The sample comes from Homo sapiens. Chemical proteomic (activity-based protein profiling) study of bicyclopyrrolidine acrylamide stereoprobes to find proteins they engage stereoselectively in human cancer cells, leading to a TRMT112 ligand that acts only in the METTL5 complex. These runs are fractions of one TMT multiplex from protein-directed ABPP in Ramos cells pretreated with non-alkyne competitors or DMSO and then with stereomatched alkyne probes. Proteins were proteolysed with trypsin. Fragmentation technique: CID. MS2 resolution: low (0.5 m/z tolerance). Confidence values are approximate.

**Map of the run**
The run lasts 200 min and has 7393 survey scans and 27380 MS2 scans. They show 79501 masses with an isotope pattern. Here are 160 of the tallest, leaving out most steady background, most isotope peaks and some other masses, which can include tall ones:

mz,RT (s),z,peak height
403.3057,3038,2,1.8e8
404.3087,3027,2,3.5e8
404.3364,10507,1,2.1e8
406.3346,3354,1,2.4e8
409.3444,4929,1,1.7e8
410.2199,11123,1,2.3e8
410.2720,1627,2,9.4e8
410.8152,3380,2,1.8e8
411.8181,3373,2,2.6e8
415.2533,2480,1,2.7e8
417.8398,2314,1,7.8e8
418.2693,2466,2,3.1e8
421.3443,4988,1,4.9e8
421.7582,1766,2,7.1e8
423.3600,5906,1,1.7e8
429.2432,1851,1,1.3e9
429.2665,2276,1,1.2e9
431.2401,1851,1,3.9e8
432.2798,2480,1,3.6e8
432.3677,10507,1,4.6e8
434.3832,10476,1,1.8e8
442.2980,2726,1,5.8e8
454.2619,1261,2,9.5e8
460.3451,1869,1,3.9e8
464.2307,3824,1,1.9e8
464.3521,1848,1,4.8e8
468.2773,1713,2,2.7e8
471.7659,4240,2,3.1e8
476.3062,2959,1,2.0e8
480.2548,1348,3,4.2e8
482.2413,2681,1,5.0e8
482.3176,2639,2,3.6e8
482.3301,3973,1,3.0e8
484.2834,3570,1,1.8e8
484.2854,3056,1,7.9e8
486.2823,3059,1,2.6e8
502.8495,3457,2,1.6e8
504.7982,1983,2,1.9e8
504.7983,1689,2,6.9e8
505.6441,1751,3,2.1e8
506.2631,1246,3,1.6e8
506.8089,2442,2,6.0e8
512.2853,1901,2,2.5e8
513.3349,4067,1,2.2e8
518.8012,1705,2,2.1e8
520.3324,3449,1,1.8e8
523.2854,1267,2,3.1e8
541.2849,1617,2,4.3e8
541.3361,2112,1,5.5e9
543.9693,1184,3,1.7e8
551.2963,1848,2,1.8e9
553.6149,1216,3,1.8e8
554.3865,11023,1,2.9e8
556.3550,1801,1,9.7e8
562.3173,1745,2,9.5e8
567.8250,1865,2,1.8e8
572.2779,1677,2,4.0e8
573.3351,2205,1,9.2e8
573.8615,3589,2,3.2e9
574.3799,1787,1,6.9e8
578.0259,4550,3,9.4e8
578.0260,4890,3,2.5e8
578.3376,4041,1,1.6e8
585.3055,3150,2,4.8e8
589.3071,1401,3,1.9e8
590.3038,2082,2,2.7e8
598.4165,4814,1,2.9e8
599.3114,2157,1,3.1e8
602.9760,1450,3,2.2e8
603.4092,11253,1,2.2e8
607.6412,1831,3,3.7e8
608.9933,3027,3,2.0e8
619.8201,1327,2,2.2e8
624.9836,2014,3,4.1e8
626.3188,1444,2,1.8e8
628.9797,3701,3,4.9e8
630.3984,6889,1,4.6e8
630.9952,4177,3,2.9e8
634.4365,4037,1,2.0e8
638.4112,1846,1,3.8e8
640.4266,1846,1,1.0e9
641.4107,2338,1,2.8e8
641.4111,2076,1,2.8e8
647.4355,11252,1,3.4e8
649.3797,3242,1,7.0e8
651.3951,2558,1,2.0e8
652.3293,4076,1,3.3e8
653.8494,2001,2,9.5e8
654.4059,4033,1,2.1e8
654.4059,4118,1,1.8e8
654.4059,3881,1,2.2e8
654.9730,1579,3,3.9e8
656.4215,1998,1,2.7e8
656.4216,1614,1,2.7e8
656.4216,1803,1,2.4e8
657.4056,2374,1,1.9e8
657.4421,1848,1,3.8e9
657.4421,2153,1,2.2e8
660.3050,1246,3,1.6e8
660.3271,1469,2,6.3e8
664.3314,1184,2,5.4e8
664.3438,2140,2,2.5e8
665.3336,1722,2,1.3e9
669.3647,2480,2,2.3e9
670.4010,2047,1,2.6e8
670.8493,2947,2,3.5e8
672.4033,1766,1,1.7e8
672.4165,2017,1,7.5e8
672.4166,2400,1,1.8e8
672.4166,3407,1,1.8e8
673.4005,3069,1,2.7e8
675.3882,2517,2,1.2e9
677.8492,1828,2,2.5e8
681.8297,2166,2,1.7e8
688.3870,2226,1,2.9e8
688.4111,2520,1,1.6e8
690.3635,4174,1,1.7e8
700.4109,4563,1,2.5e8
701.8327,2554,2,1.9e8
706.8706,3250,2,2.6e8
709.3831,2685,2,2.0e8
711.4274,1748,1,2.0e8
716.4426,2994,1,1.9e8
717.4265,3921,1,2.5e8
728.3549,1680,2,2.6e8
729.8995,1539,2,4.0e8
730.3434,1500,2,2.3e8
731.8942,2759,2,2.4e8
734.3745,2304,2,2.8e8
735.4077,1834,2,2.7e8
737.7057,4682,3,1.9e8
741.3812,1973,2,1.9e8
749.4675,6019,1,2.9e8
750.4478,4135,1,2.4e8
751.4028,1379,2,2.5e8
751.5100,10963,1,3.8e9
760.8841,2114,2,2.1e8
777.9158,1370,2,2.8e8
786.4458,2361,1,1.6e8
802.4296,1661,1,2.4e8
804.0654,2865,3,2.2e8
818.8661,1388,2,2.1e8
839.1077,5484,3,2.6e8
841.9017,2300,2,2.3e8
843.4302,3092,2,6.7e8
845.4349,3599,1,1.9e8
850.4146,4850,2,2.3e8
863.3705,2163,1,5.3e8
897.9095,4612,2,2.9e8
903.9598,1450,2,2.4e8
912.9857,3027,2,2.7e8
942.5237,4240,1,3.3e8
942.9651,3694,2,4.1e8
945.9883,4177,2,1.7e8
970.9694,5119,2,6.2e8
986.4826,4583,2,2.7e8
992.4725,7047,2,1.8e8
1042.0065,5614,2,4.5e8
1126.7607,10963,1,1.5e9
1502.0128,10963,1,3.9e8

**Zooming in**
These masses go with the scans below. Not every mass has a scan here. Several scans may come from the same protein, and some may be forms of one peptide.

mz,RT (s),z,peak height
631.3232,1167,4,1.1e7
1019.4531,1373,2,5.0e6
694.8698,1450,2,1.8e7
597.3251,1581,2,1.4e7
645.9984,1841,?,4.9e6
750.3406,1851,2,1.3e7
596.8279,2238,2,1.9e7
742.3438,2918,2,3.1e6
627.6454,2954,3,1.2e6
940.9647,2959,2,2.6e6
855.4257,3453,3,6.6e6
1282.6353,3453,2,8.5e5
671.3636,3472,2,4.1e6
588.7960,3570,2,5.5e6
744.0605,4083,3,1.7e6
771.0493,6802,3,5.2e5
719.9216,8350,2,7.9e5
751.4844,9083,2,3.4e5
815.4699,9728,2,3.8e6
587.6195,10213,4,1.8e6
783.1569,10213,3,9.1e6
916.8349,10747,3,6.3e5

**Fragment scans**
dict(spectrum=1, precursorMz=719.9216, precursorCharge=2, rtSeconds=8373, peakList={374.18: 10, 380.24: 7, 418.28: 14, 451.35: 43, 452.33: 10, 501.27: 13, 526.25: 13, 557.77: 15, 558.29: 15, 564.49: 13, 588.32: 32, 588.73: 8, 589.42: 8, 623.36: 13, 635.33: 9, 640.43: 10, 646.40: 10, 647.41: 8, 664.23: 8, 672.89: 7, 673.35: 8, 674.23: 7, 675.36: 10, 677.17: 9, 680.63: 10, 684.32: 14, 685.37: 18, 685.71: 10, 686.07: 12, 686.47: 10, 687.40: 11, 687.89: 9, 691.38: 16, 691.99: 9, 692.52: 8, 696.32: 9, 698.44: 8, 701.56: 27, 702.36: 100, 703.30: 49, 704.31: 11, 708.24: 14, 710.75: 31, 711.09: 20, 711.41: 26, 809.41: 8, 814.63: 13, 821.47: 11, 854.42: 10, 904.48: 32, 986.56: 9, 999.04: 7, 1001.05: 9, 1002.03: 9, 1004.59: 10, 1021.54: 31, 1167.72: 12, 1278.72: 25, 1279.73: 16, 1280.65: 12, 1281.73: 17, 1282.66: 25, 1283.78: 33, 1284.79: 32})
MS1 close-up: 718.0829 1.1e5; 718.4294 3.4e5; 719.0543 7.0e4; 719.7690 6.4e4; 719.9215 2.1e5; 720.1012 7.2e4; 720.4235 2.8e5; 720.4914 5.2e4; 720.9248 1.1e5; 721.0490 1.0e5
Possible identities:
1. [TMTpro]-ISLWSLYPR - 0.90
Annotated peaks:
418.28  b1
635.33  y5
710.75  prec-H2O^2+
821.47  y6
986.56  b6-H2O
1004.59  b6
1021.54  y8
1167.72  b7

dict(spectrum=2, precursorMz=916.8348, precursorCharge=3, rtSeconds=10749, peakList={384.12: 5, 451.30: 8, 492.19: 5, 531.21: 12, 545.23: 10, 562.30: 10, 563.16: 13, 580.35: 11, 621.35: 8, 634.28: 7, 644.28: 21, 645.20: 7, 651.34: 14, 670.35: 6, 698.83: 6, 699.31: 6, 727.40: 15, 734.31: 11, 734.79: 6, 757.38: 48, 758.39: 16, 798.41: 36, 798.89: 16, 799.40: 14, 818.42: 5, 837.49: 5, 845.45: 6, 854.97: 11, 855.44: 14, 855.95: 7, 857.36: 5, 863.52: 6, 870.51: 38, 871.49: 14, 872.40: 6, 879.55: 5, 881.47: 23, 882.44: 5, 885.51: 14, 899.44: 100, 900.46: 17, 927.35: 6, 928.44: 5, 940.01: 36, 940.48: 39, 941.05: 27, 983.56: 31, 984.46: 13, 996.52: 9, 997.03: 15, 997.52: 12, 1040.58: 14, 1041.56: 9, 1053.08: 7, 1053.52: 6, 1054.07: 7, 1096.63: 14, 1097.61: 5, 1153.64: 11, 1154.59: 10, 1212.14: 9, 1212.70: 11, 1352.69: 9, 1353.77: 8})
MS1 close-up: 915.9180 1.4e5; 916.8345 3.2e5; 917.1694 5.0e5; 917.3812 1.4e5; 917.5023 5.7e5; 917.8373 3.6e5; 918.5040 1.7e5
Possible identities:
1. [Acetyl]-AAAAGM[Oxidation]LLLGLLQAGGSVLGQAM[Oxidation]EK[TMTpro] - 0.98
Annotated peaks:
384.12  b5
451.30  y1
492.19  y6^2+
531.21  b6
562.30  y2-H2O
580.35  y2
644.28  b7
645.20  b7 M+1
670.35  y10^2+
698.83  y11^2+
727.40  y3
734.31  y12^2+ or b16^2+
757.38  b8
758.39  b8 M+1
798.41  y4
798.89  y13^2+
855.44  y14^2+
870.51  b9
871.49  b9 M+1
927.35  b10
940.48  y16^2+
983.56  y6
984.46  y6 M+1
997.03  y17^2+
1040.58  b11
1041.56  b11 M+1
1053.08  y18^2+
1096.63  y7
1097.61  y7 M+1
1153.64  b12
1154.59  b12 M+1
1212.14  y21^2+
1352.69  b14
1353.77  b14 M+1

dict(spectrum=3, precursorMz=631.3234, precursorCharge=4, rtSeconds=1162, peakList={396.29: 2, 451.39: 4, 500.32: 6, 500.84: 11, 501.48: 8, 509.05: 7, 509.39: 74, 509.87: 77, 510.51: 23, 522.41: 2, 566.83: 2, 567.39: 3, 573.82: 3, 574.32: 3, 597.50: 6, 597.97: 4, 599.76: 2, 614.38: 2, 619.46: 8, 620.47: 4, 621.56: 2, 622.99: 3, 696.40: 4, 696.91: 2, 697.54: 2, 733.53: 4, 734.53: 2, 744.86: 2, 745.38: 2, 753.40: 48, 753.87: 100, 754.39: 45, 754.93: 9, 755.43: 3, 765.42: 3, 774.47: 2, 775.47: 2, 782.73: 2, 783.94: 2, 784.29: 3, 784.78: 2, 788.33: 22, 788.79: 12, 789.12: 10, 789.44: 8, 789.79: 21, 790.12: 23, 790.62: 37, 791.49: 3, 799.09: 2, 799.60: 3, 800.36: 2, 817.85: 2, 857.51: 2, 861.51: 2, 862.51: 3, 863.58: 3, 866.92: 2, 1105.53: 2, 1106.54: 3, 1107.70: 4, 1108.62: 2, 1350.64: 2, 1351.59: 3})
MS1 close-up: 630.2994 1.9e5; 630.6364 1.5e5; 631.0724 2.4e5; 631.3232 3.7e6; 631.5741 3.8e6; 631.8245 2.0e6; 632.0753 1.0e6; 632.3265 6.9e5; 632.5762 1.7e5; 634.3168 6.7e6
Possible identities:
1. [TMTpro]-SRENPEEDEDQRNPAK[TMTpro] - 0.99
Annotated peaks:
451.39  y1
509.39  b6^2+ or y6^2+
522.41  y2
619.46  y3
620.47  y3 M+1
733.53  y4
734.53  y4 M+1
753.40  y10^2+ or b10^2+
774.47  b4-NH3

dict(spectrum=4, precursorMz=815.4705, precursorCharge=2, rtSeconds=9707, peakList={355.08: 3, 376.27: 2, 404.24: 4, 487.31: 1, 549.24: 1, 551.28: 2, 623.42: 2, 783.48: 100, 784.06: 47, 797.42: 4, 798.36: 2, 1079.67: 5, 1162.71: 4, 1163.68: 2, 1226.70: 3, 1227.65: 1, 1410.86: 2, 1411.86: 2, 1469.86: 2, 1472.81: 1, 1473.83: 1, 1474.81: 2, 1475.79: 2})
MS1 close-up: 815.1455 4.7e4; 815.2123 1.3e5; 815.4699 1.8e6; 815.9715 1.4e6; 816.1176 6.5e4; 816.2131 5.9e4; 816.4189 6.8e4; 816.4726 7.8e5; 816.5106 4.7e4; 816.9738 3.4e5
Possible identities:
1. [TMTpro]-VM[Oxidation]PSSFFLLLR - 0.60
Annotated peaks:
376.27  a1
404.24  b1
551.28  b2
1079.67  y9
1226.70  y10
1227.65  y10 M+1

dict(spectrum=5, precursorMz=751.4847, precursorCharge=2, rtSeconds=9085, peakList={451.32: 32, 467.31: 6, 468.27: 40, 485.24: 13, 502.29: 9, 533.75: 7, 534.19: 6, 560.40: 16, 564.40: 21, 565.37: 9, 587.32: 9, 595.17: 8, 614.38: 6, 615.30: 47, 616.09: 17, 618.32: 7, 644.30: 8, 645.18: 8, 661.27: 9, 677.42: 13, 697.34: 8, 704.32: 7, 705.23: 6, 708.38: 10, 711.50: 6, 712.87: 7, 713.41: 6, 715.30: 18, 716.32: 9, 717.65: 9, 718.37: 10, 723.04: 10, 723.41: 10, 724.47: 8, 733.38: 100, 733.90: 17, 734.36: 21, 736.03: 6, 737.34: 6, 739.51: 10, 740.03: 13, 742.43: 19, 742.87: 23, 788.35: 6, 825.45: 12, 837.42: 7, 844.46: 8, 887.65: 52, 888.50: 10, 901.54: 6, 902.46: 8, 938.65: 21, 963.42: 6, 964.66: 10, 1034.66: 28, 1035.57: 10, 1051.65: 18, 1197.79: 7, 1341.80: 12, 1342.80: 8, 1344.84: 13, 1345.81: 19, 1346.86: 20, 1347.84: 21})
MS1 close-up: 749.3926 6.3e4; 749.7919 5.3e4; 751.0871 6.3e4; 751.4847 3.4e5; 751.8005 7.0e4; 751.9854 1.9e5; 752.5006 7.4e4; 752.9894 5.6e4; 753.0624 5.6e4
Possible identities:
1. [TMTpro]-YFPLLLK[TMTpro] - 0.99
Annotated peaks:
451.32  y1
468.27  b1
564.40  y2
565.37  y2 M+1
587.32  a2
615.30  b2
677.42  y3
742.43  prec-H2O^2+
825.45  b4
887.65  y5
888.50  y5 M+1
938.65  b5
1034.66  y6
1035.57  y6 M+1
1051.65  b6

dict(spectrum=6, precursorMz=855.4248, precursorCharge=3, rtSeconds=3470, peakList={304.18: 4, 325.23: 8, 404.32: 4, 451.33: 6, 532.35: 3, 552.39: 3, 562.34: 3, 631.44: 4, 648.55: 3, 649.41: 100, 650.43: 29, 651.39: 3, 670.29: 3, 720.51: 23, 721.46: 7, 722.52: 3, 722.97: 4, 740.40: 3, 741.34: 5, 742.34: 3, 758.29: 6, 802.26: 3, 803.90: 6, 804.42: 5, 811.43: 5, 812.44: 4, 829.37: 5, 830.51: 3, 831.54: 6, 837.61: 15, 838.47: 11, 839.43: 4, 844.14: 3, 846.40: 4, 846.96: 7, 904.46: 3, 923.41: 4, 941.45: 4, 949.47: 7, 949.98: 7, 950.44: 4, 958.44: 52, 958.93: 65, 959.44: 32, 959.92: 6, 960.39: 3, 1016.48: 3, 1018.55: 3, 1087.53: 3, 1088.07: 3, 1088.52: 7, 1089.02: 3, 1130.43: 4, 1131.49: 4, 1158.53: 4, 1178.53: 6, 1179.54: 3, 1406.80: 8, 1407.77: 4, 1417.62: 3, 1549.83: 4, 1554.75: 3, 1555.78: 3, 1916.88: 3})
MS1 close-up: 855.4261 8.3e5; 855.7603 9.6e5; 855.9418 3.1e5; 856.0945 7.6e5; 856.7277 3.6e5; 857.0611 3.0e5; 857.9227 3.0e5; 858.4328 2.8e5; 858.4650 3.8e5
Possible identities:
1. NTSSPEAAAEGDSTVEGLQAPTK[TMTpro] - 0.99
Annotated peaks:
325.23  y3^2+
451.33  y1
552.39  y2
631.44  y3-H2O
649.41  y3
650.43  y3 M+1
670.29  b7-NH3
720.51  y4
721.46  y4 M+1
740.40  b8-H2O
741.34  b8-NH3
758.29  b8
802.26  b17^2+
803.90  y13^2+
811.43  b9-H2O
829.37  b9
831.54  y5-NH3
941.45  b10-NH3
949.47  b20-H2O^2+
958.44  b10 or b20^2+
1018.55  y7
1088.07  y19^2+
1130.43  b12
1417.62  b15
1549.83  y12

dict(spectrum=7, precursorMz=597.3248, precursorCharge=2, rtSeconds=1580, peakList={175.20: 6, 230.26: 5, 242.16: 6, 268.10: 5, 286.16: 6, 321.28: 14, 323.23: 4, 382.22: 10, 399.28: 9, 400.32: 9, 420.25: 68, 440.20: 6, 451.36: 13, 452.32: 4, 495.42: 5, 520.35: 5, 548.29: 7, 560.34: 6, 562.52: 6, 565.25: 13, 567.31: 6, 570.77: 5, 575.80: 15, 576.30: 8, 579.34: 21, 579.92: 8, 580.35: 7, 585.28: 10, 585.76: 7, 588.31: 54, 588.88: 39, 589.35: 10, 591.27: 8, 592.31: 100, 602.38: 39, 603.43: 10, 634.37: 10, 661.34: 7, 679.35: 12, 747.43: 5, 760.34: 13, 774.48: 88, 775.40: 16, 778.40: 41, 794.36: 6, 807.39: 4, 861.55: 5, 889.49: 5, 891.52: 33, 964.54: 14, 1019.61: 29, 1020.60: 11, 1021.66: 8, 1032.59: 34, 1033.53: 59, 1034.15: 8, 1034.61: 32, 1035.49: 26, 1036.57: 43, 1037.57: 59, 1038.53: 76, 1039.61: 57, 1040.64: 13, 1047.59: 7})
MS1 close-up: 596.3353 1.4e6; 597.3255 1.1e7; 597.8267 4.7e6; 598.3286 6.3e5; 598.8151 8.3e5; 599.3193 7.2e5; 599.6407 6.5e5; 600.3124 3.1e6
Possible identities:
1. [TMTpro]-DGDSVLQR - 0.99
Annotated peaks:
175.20  y1
286.16  y2-NH3
399.28  y3-NH3
420.25  b1
585.28  y5-NH3
588.31  prec-H2O^2+
592.31  b3
602.38  y5
603.43  y5 M+1
661.34  b4-H2O
679.35  b4
760.34  b5-H2O
774.48  y7
775.40  y7 M+1
778.40  b5
891.52  b6
1019.61  b7
1020.60  b7 M+1

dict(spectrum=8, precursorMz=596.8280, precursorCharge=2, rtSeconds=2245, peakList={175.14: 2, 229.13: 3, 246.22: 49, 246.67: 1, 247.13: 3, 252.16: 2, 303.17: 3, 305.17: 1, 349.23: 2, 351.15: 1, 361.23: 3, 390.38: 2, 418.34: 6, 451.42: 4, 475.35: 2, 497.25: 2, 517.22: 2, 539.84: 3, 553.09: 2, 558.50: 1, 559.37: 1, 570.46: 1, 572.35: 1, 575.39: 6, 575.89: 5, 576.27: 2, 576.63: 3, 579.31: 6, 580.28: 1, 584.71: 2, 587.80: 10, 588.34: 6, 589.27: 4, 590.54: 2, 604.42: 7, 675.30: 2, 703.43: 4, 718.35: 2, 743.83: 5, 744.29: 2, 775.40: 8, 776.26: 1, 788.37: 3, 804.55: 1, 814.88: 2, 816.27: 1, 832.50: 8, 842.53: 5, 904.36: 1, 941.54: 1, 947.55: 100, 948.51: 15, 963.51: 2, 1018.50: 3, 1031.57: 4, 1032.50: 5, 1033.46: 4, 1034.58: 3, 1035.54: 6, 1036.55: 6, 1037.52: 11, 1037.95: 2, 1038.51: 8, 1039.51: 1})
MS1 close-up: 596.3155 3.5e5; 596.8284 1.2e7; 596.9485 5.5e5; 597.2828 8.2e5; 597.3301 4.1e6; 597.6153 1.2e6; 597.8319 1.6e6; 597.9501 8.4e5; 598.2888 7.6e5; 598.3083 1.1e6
Possible identities:
1. [TMTpro]-LGEVEDAR - 0.99
Annotated peaks:
175.14  y1
229.13  y2-NH3
246.22  y2
361.23  y3
418.34  b1
475.35  b2
587.80  prec-H2O^2+
604.42  b3
703.43  b4
775.40  y7
776.26  y7 M+1
832.50  b5
947.55  b6
948.51  b6 M+1
1018.50  b7

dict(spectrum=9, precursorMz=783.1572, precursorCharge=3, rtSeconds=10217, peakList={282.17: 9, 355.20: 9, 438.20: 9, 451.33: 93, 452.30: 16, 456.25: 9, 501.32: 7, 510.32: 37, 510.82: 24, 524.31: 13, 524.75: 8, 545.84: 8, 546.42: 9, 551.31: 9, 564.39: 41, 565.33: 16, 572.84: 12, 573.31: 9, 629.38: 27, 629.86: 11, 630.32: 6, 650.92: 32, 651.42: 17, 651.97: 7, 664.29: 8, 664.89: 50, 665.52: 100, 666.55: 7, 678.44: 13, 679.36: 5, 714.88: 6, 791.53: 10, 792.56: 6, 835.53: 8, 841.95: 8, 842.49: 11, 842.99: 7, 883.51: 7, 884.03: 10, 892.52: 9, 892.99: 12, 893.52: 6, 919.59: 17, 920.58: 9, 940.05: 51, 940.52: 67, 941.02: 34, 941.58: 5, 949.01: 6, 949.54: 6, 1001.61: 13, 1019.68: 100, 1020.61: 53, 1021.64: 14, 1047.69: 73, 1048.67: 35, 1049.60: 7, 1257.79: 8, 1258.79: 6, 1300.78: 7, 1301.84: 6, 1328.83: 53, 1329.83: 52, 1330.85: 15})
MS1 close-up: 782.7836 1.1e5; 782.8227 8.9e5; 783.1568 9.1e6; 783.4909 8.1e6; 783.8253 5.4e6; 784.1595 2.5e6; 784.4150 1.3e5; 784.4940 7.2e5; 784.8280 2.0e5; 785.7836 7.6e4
Possible identities:
1. [TMTpro]-LFLLQQPLAPSGLTLK[TMTpro] - 0.99
Annotated peaks:
451.33  y1
452.30  y1 M+1
510.32  y7^2+
545.84  y8^2+
564.39  y2
572.84  b7^2+
629.38  b8^2+
650.92  y10^2+
664.89  b9^2+
665.52  y3
666.55  y3 M+1
678.44  b3
679.36  b3 M+1
714.88  y11^2+
791.53  b4
792.56  b4 M+1
842.49  b13^2+
892.99  b14^2+
919.59  b5
920.58  b5 M+1
940.05  b15-H2O^2+
949.01  b15^2+
1001.61  y7-H2O
1019.68  y7
1020.61  y7 M+1
1047.69  b6
1048.67  b6 M+1
1257.79  b8
1258.79  b8 M+1
1300.78  y10
1301.84  y10 M+1
1328.83  b9
1329.83  b9 M+1

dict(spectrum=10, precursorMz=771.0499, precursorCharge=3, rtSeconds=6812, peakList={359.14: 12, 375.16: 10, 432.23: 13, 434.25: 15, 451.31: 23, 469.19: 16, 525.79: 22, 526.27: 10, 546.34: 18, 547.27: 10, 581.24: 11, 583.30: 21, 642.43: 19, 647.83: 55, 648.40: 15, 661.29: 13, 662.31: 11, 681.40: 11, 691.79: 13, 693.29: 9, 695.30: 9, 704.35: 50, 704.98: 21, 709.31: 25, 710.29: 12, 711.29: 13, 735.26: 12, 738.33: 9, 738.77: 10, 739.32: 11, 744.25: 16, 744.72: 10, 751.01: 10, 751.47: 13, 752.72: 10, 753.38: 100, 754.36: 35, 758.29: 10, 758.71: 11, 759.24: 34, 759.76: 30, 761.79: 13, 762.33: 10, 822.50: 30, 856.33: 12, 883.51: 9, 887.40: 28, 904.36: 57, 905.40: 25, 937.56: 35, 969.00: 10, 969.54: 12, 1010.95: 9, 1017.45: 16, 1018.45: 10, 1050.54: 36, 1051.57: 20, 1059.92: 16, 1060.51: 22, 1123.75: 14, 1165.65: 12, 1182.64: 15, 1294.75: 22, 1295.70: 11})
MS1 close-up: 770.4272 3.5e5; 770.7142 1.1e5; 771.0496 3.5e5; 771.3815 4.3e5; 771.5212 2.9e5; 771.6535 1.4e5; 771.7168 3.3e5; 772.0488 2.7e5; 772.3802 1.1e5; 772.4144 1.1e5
Possible identities:
1. [TMTpro]-EFQLDLDEIENDNGTVR - 0.99
Annotated peaks:
375.16  y3
432.23  y4
434.25  b1
546.34  y5
581.24  b2
647.83  b8^2+
661.29  y6
681.40  a3
704.35  b9^2+
709.31  b3
710.29  b3 M+1
822.50  b4
883.51  b12^2+
887.40  y8-NH3
904.36  y8
905.40  y8 M+1
937.56  b5
969.00  b14^2+
1017.45  y9
1018.45  y9 M+1
1050.54  b6
1051.57  b6 M+1
1165.65  b7
1294.75  b8
1295.70  b8 M+1

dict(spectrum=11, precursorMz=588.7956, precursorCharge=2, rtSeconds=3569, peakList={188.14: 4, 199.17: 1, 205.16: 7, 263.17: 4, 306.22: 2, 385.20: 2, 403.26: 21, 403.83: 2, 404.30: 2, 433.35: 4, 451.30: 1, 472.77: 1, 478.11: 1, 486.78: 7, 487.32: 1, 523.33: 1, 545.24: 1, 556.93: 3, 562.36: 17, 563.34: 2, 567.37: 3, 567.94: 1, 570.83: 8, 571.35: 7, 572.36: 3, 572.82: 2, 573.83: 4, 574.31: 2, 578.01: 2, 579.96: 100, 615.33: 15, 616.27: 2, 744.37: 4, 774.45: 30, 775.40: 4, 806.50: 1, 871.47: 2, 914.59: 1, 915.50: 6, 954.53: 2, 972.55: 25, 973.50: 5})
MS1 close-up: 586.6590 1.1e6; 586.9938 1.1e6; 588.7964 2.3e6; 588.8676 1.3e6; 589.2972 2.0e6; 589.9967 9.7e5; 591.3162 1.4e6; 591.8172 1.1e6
Possible identities:
1. [TMTpro]-QEPDPTW - 0.99
Annotated peaks:
188.14  y1-NH3
205.16  y1
306.22  y2
403.26  y3
433.35  b1
562.36  b2
563.34  b2 M+1
579.96  prec-H2O^2+
615.33  y5
616.27  y5 M+1
744.37  y6
774.45  b4
775.40  b4 M+1
871.47  b5
972.55  b6
973.50  b6 M+1

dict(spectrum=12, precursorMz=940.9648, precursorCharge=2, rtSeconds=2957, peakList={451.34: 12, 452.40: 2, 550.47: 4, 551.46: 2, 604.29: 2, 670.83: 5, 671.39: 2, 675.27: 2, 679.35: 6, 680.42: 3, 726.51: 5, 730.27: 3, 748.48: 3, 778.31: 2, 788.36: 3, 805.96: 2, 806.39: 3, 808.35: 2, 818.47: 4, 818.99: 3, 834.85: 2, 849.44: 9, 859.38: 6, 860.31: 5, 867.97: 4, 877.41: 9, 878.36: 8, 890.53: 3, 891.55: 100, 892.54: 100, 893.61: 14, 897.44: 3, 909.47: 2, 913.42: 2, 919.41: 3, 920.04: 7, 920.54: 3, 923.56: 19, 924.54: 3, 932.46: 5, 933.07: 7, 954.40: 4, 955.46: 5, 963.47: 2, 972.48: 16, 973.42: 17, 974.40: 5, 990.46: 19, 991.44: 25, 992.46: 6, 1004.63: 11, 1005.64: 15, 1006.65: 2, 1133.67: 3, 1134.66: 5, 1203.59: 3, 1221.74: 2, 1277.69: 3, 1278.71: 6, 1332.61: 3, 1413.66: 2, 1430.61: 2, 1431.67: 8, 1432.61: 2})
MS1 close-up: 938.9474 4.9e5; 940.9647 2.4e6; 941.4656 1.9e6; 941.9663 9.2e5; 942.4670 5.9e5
Possible identities:
1. LASGC[Carbamidomethyl]DGSEIPDEVK[TMTpro] - 0.99
Annotated peaks:
451.34  y1
452.40  y1 M+1
550.47  y2
604.29  b6
679.35  y3
680.42  y3 M+1
730.27  b8-H2O
859.38  b9-H2O
877.41  b9
891.55  y5
972.48  b10-H2O
973.42  b10-NH3
974.40  b10-NH3 M+1
990.46  b10
1004.63  y6
1133.67  y7
1203.59  y8-NH3
1277.69  y9
1430.61  b14

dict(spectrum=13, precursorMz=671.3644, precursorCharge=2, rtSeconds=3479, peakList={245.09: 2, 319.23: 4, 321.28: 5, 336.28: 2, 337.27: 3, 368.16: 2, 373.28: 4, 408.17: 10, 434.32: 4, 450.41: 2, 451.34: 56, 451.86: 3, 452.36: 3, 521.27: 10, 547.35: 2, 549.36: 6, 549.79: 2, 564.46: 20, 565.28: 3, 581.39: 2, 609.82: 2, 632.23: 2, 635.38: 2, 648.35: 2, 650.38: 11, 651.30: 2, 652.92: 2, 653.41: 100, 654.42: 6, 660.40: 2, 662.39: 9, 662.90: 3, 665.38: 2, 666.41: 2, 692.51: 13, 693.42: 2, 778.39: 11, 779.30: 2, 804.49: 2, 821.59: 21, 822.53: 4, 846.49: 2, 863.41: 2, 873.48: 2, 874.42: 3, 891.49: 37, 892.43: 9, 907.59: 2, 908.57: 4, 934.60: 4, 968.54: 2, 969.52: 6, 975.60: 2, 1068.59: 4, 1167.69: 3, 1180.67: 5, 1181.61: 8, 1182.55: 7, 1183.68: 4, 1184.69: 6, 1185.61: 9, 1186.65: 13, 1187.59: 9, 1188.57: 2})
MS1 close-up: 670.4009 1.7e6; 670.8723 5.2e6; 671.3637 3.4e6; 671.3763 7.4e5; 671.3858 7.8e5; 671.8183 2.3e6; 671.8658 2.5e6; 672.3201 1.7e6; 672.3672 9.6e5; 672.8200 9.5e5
Possible identities:
1. DEYIEQLK[TMTpro] - 0.99
Annotated peaks:
245.09  b2
408.17  b3
434.32  y1-NH3
451.34  y1
521.27  b4
549.36  y6^2+
564.46  y2
565.28  y2 M+1
632.23  b5-H2O
650.38  b5
651.30  b5 M+1
662.39  prec-H2O^2+
692.51  y3
693.42  y3 M+1
778.39  b6
779.30  b6 M+1
821.59  y4
822.53  y4 M+1
873.48  b7-H2O
874.42  b7-NH3
891.49  b7
892.43  b7 M+1
934.60  y5

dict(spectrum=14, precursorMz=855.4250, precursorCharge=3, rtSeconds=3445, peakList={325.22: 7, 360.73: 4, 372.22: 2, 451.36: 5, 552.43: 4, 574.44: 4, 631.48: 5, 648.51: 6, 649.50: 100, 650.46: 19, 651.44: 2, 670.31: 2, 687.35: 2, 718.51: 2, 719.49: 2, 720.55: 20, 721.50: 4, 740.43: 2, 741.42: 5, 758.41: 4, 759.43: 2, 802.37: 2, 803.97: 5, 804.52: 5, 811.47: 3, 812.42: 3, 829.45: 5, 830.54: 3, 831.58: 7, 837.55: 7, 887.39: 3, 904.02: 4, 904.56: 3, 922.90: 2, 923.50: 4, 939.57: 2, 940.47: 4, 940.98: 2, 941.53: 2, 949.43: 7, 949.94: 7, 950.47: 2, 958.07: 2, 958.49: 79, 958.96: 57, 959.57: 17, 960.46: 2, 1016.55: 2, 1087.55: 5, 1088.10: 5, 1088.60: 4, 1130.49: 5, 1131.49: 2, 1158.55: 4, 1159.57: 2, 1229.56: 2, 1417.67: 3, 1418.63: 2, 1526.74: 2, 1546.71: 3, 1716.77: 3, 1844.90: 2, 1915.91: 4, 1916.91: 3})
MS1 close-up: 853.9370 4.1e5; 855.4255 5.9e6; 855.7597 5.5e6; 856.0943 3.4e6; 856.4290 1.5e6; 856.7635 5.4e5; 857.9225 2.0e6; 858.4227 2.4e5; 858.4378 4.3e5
The same precursor as scan 6 and at about the same time. Shared peaks include that scan's b15, y1, y2, y3, y3^2+, y4, y13^2+ and y19^2+.
Possible identities:
1. NTSSPEAAAEGDSTVEGLQAPTK[TMTpro] - 0.99
Annotated peaks:
325.22  y3^2+
360.73  y4^2+
451.36  y1
552.43  y2
574.44  y8^2+
631.48  y3-H2O
649.50  y3
650.46  y3 M+1
687.35  b7
720.55  y4
721.50  y4 M+1
740.43  b8-H2O
741.42  b8-NH3
758.41  b8
759.43  b8 M+1
803.97  y13^2+
811.47  b9-H2O
829.45  b9
831.58  y5-NH3
904.02  y15^2+
922.90  b19^2+
940.47  b10-H2O
958.49  b10 or b20^2+
1088.10  y19^2+
1130.49  b12
1131.49  b12 M+1
1417.67  b15
1418.63  b15 M+1
1546.71  b16
1716.77  b18
1844.90  b19
1915.91  b20
1916.91  b20 M+1

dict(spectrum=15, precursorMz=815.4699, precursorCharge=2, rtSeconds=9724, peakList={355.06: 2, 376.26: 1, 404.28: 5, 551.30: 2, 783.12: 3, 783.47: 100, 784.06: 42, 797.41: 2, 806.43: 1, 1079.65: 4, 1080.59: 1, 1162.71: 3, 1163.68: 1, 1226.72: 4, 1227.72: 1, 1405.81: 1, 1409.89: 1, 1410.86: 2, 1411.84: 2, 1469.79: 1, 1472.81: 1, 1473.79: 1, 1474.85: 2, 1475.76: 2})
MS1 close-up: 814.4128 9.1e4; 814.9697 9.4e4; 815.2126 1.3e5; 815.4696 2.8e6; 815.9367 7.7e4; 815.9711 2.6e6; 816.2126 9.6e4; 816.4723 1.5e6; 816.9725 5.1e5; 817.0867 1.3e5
Possible identities:
1. [TMTpro]-VM[Oxidation]PSSFFLLLR - 0.60
Annotated peaks:
376.26  a1
404.28  b1
551.30  b2
1079.65  y9
1080.59  y9 M+1
1226.72  y10
1227.72  y10 M+1

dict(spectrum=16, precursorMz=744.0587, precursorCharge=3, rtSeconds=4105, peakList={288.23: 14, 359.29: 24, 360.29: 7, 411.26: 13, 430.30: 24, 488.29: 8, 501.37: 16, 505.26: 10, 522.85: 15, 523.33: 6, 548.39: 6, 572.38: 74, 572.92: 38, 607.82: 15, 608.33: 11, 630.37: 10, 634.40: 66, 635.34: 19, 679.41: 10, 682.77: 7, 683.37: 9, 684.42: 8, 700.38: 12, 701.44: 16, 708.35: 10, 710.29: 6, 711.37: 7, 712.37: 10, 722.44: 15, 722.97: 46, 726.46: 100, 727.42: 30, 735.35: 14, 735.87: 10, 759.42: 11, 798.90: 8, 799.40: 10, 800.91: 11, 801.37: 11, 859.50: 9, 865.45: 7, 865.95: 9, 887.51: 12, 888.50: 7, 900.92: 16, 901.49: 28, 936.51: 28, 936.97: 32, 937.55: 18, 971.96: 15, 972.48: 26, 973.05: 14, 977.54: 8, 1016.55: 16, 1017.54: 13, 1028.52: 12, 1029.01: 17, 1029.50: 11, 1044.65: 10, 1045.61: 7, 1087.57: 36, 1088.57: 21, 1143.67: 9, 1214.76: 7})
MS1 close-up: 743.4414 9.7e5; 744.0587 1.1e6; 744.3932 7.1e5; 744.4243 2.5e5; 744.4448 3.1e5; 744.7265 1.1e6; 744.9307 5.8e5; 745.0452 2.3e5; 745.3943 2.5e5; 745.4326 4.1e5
Possible identities:
1. [TMTpro]-SLEPQGQVAEQEEAAALR - 0.99
Annotated peaks:
288.23  y2
359.29  y3
360.29  y3 M+1
430.30  y4
501.37  y5
505.26  b2
572.38  b8^2+
607.82  b9^2+
630.37  y6
634.40  b3
635.34  b3 M+1
759.42  y7
799.40  y15^2+
800.91  b12^2+
859.50  b5
865.45  b13^2+
887.51  y8
900.92  b14^2+
936.51  b15^2+
972.48  b16^2+
1016.55  y9
1028.52  b17^2+
1044.65  b7
1045.61  b7 M+1
1087.57  y10
1088.57  y10 M+1
1143.67  b8
1214.76  b9

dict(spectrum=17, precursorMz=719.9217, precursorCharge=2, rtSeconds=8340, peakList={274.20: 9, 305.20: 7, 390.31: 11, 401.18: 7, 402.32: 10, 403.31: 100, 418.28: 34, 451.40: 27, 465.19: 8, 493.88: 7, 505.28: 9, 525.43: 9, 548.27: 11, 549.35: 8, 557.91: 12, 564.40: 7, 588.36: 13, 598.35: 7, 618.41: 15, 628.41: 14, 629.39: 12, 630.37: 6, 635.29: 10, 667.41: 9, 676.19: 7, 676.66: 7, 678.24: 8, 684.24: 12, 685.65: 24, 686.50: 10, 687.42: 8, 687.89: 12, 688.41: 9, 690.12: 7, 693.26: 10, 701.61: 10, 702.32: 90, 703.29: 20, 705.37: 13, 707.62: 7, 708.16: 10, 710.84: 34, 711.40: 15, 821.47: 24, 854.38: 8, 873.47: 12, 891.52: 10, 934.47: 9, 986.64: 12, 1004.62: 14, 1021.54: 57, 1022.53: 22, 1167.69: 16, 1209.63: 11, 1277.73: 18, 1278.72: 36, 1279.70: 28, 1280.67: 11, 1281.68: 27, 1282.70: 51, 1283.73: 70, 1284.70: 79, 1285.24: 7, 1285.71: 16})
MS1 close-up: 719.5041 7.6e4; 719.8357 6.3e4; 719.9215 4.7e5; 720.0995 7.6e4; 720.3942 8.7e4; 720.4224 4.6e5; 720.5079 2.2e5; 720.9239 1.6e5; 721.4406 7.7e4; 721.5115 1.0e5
Same precursor as scan 1. Shared peaks include that scan's b1, b6, b7, y5, y6 and y8.
Possible identities:
1. [TMTpro]-ISLWSLYPR - 0.99
Annotated peaks:
390.31  a1
418.28  b1
505.28  b2
548.27  y4
618.41  b3
635.29  y5
710.84  prec-H2O^2+
821.47  y6
873.47  b5-H2O
891.52  b5
934.47  y7
986.64  b6-H2O
1004.62  b6
1021.54  y8
1022.53  y8 M+1
1167.69  b7

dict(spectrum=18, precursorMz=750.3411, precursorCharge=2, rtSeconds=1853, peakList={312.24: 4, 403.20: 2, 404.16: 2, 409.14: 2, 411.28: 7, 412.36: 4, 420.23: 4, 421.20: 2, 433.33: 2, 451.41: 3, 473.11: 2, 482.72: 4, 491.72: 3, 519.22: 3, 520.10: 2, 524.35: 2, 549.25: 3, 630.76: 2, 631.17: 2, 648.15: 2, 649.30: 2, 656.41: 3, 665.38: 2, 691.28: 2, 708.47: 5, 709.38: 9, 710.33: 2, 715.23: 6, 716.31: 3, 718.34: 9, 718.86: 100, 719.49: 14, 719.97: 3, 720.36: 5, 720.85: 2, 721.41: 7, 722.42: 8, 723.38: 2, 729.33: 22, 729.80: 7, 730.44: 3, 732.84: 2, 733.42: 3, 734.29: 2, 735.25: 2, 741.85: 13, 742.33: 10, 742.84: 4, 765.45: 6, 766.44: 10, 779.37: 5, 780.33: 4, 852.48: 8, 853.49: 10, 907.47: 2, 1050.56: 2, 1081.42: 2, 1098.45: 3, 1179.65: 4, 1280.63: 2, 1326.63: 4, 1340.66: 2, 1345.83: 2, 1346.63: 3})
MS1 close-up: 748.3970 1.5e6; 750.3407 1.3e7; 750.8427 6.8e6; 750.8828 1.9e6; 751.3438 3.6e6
Possible identities:
1. [TMTpro]-DWDGEAAEM[Oxidation]R - 0.90
Annotated peaks:
420.23  b1
433.33  y3-H2O
451.41  y3
721.41  b3
722.42  y6
723.38  y6 M+1
742.33  prec-NH3^2+
779.37  y7
907.47  b5

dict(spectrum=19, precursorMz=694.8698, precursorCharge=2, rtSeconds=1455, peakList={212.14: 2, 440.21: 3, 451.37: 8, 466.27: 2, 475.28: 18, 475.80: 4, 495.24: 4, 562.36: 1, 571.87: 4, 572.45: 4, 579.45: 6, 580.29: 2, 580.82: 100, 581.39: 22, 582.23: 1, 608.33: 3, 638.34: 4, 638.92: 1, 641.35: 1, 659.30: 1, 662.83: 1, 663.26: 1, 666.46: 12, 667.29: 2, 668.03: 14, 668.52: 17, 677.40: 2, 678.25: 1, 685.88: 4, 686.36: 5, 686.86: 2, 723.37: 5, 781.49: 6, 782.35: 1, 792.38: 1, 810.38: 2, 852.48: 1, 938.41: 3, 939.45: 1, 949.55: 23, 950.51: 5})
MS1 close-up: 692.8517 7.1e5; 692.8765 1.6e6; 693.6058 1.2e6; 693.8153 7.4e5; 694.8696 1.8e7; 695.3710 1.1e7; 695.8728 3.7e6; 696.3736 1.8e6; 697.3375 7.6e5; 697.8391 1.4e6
Possible identities:
1. IDPNPADSQK[TMTpro] - 0.99
Annotated peaks:
212.14  b2-NH3
440.21  b4
451.37  y1
475.28  y6^2+
571.87  y8-H2O^2+
579.45  y2
580.29  y2 M+1
580.82  y8^2+
608.33  b6
638.34  y9^2+
666.46  y3
667.29  y3 M+1
685.88  prec-H2O^2+
723.37  b7
781.49  y4
782.35  y4 M+1
792.38  b8-H2O
810.38  b8
938.41  b9
939.45  b9 M+1
949.55  y6
950.51  y6 M+1

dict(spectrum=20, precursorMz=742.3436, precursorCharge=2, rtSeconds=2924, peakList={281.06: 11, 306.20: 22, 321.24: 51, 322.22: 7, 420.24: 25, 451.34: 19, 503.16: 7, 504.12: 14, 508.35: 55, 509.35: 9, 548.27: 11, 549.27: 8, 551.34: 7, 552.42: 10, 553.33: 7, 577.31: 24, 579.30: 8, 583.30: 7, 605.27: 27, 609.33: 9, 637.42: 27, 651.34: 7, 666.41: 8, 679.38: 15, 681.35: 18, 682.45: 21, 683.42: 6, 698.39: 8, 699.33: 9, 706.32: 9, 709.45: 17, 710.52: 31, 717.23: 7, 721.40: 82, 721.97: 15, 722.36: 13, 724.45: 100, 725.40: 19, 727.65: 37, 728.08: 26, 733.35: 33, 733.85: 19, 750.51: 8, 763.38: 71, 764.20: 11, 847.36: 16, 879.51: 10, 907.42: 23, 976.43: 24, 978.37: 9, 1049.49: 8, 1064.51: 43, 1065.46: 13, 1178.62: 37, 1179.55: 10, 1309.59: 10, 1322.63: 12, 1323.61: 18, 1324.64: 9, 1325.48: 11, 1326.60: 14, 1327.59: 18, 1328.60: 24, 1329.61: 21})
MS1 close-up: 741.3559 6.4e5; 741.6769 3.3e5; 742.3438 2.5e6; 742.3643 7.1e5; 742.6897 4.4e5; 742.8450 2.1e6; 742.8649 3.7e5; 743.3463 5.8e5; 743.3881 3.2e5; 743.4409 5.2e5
Compared with scan 18, the neutral mass is about 15.99 Da lighter. Shared peaks include that scan's b1, b3 and b5. Moved by the same mass: scan 18's y6 to 706.32, y7 to 763.38.
Possible identities:
1. [TMTpro]-DWDGEAAEMR - 0.99
Annotated peaks:
306.20  y2
420.24  b1
577.31  y5
706.32  y6
721.40  b3
733.35  prec-H2O^2+
750.51  a4
763.38  y7
764.20  y7 M+1
907.42  b5
978.37  b6
1049.49  b7
1064.51  y9
1065.46  y9 M+1
1178.62  b8
1179.55  b8 M+1
1309.59  b9

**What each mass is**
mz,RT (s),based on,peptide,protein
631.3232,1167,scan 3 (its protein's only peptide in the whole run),[TMTpro]-SRENPEEDEDQRNPAK[TMTpro],SOAT1 (rests on one peptide)
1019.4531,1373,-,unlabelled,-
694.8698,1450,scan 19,IDPNPADSQK[TMTpro],TIPRL
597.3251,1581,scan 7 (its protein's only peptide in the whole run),[TMTpro]-DGDSVLQR,DENND1C (rests on one peptide)
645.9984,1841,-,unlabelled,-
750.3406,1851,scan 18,[TMTpro]-DWDGEAAEM[Oxidation]R,NUGGC
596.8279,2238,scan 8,[TMTpro]-LGEVEDAR,RHBDD2
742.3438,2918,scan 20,[TMTpro]-DWDGEAAEMR,NUGGC
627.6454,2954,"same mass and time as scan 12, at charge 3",LASGC[Carbamidomethyl]DGSEIPDEVK[TMTpro],STK39
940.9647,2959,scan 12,LASGC[Carbamidomethyl]DGSEIPDEVK[TMTpro],STK39
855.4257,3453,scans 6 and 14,NTSSPEAAAEGDSTVEGLQAPTK[TMTpro],WDFY4
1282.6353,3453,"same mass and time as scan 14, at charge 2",NTSSPEAAAEGDSTVEGLQAPTK[TMTpro],WDFY4
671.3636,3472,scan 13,DEYIEQLK[TMTpro],CKAP5
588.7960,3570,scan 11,[TMTpro]-QEPDPTW,GTF2I
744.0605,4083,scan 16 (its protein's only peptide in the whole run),[TMTpro]-SLEPQGQVAEQEEAAALR,PARP10 (rests on one peptide)
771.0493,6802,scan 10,[TMTpro]-EFQLDLDEIENDNGTVR,CKAP5
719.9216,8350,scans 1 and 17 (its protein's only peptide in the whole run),[TMTpro]-ISLWSLYPR,GNB1L (rests on one peptide)
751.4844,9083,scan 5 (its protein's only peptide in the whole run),[TMTpro]-YFPLLLK[TMTpro],ATAD5 (rests on one peptide)
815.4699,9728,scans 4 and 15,[TMTpro]-VM[Oxidation]PSSFFLLLR (uncertain),"TIPRL, if the peptide is right"
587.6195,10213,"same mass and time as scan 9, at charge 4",[TMTpro]-LFLLQQPLAPSGLTLK[TMTpro],RHBDD2
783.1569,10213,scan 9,[TMTpro]-LFLLQQPLAPSGLTLK[TMTpro],RHBDD2
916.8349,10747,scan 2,[Acetyl]-AAAAGM[Oxidation]LLLGLLQAGGSVLGQAM[Oxidation]EK[TMTpro],CYP51A1

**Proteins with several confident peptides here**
- Scans 8 and 9: 2 peptides of Rhomboid domain-containing protein 2 (RHBDD2, Q6NTF9). These scans cover residues 36-51 and 126-133 of its 364 residues.
- Scans 10 and 13: 2 peptides of Cytoskeleton-associated protein 5 (CKAP5, Q14008). These scans cover residues 1190-1197 and 1483-1499 of its 2032 residues.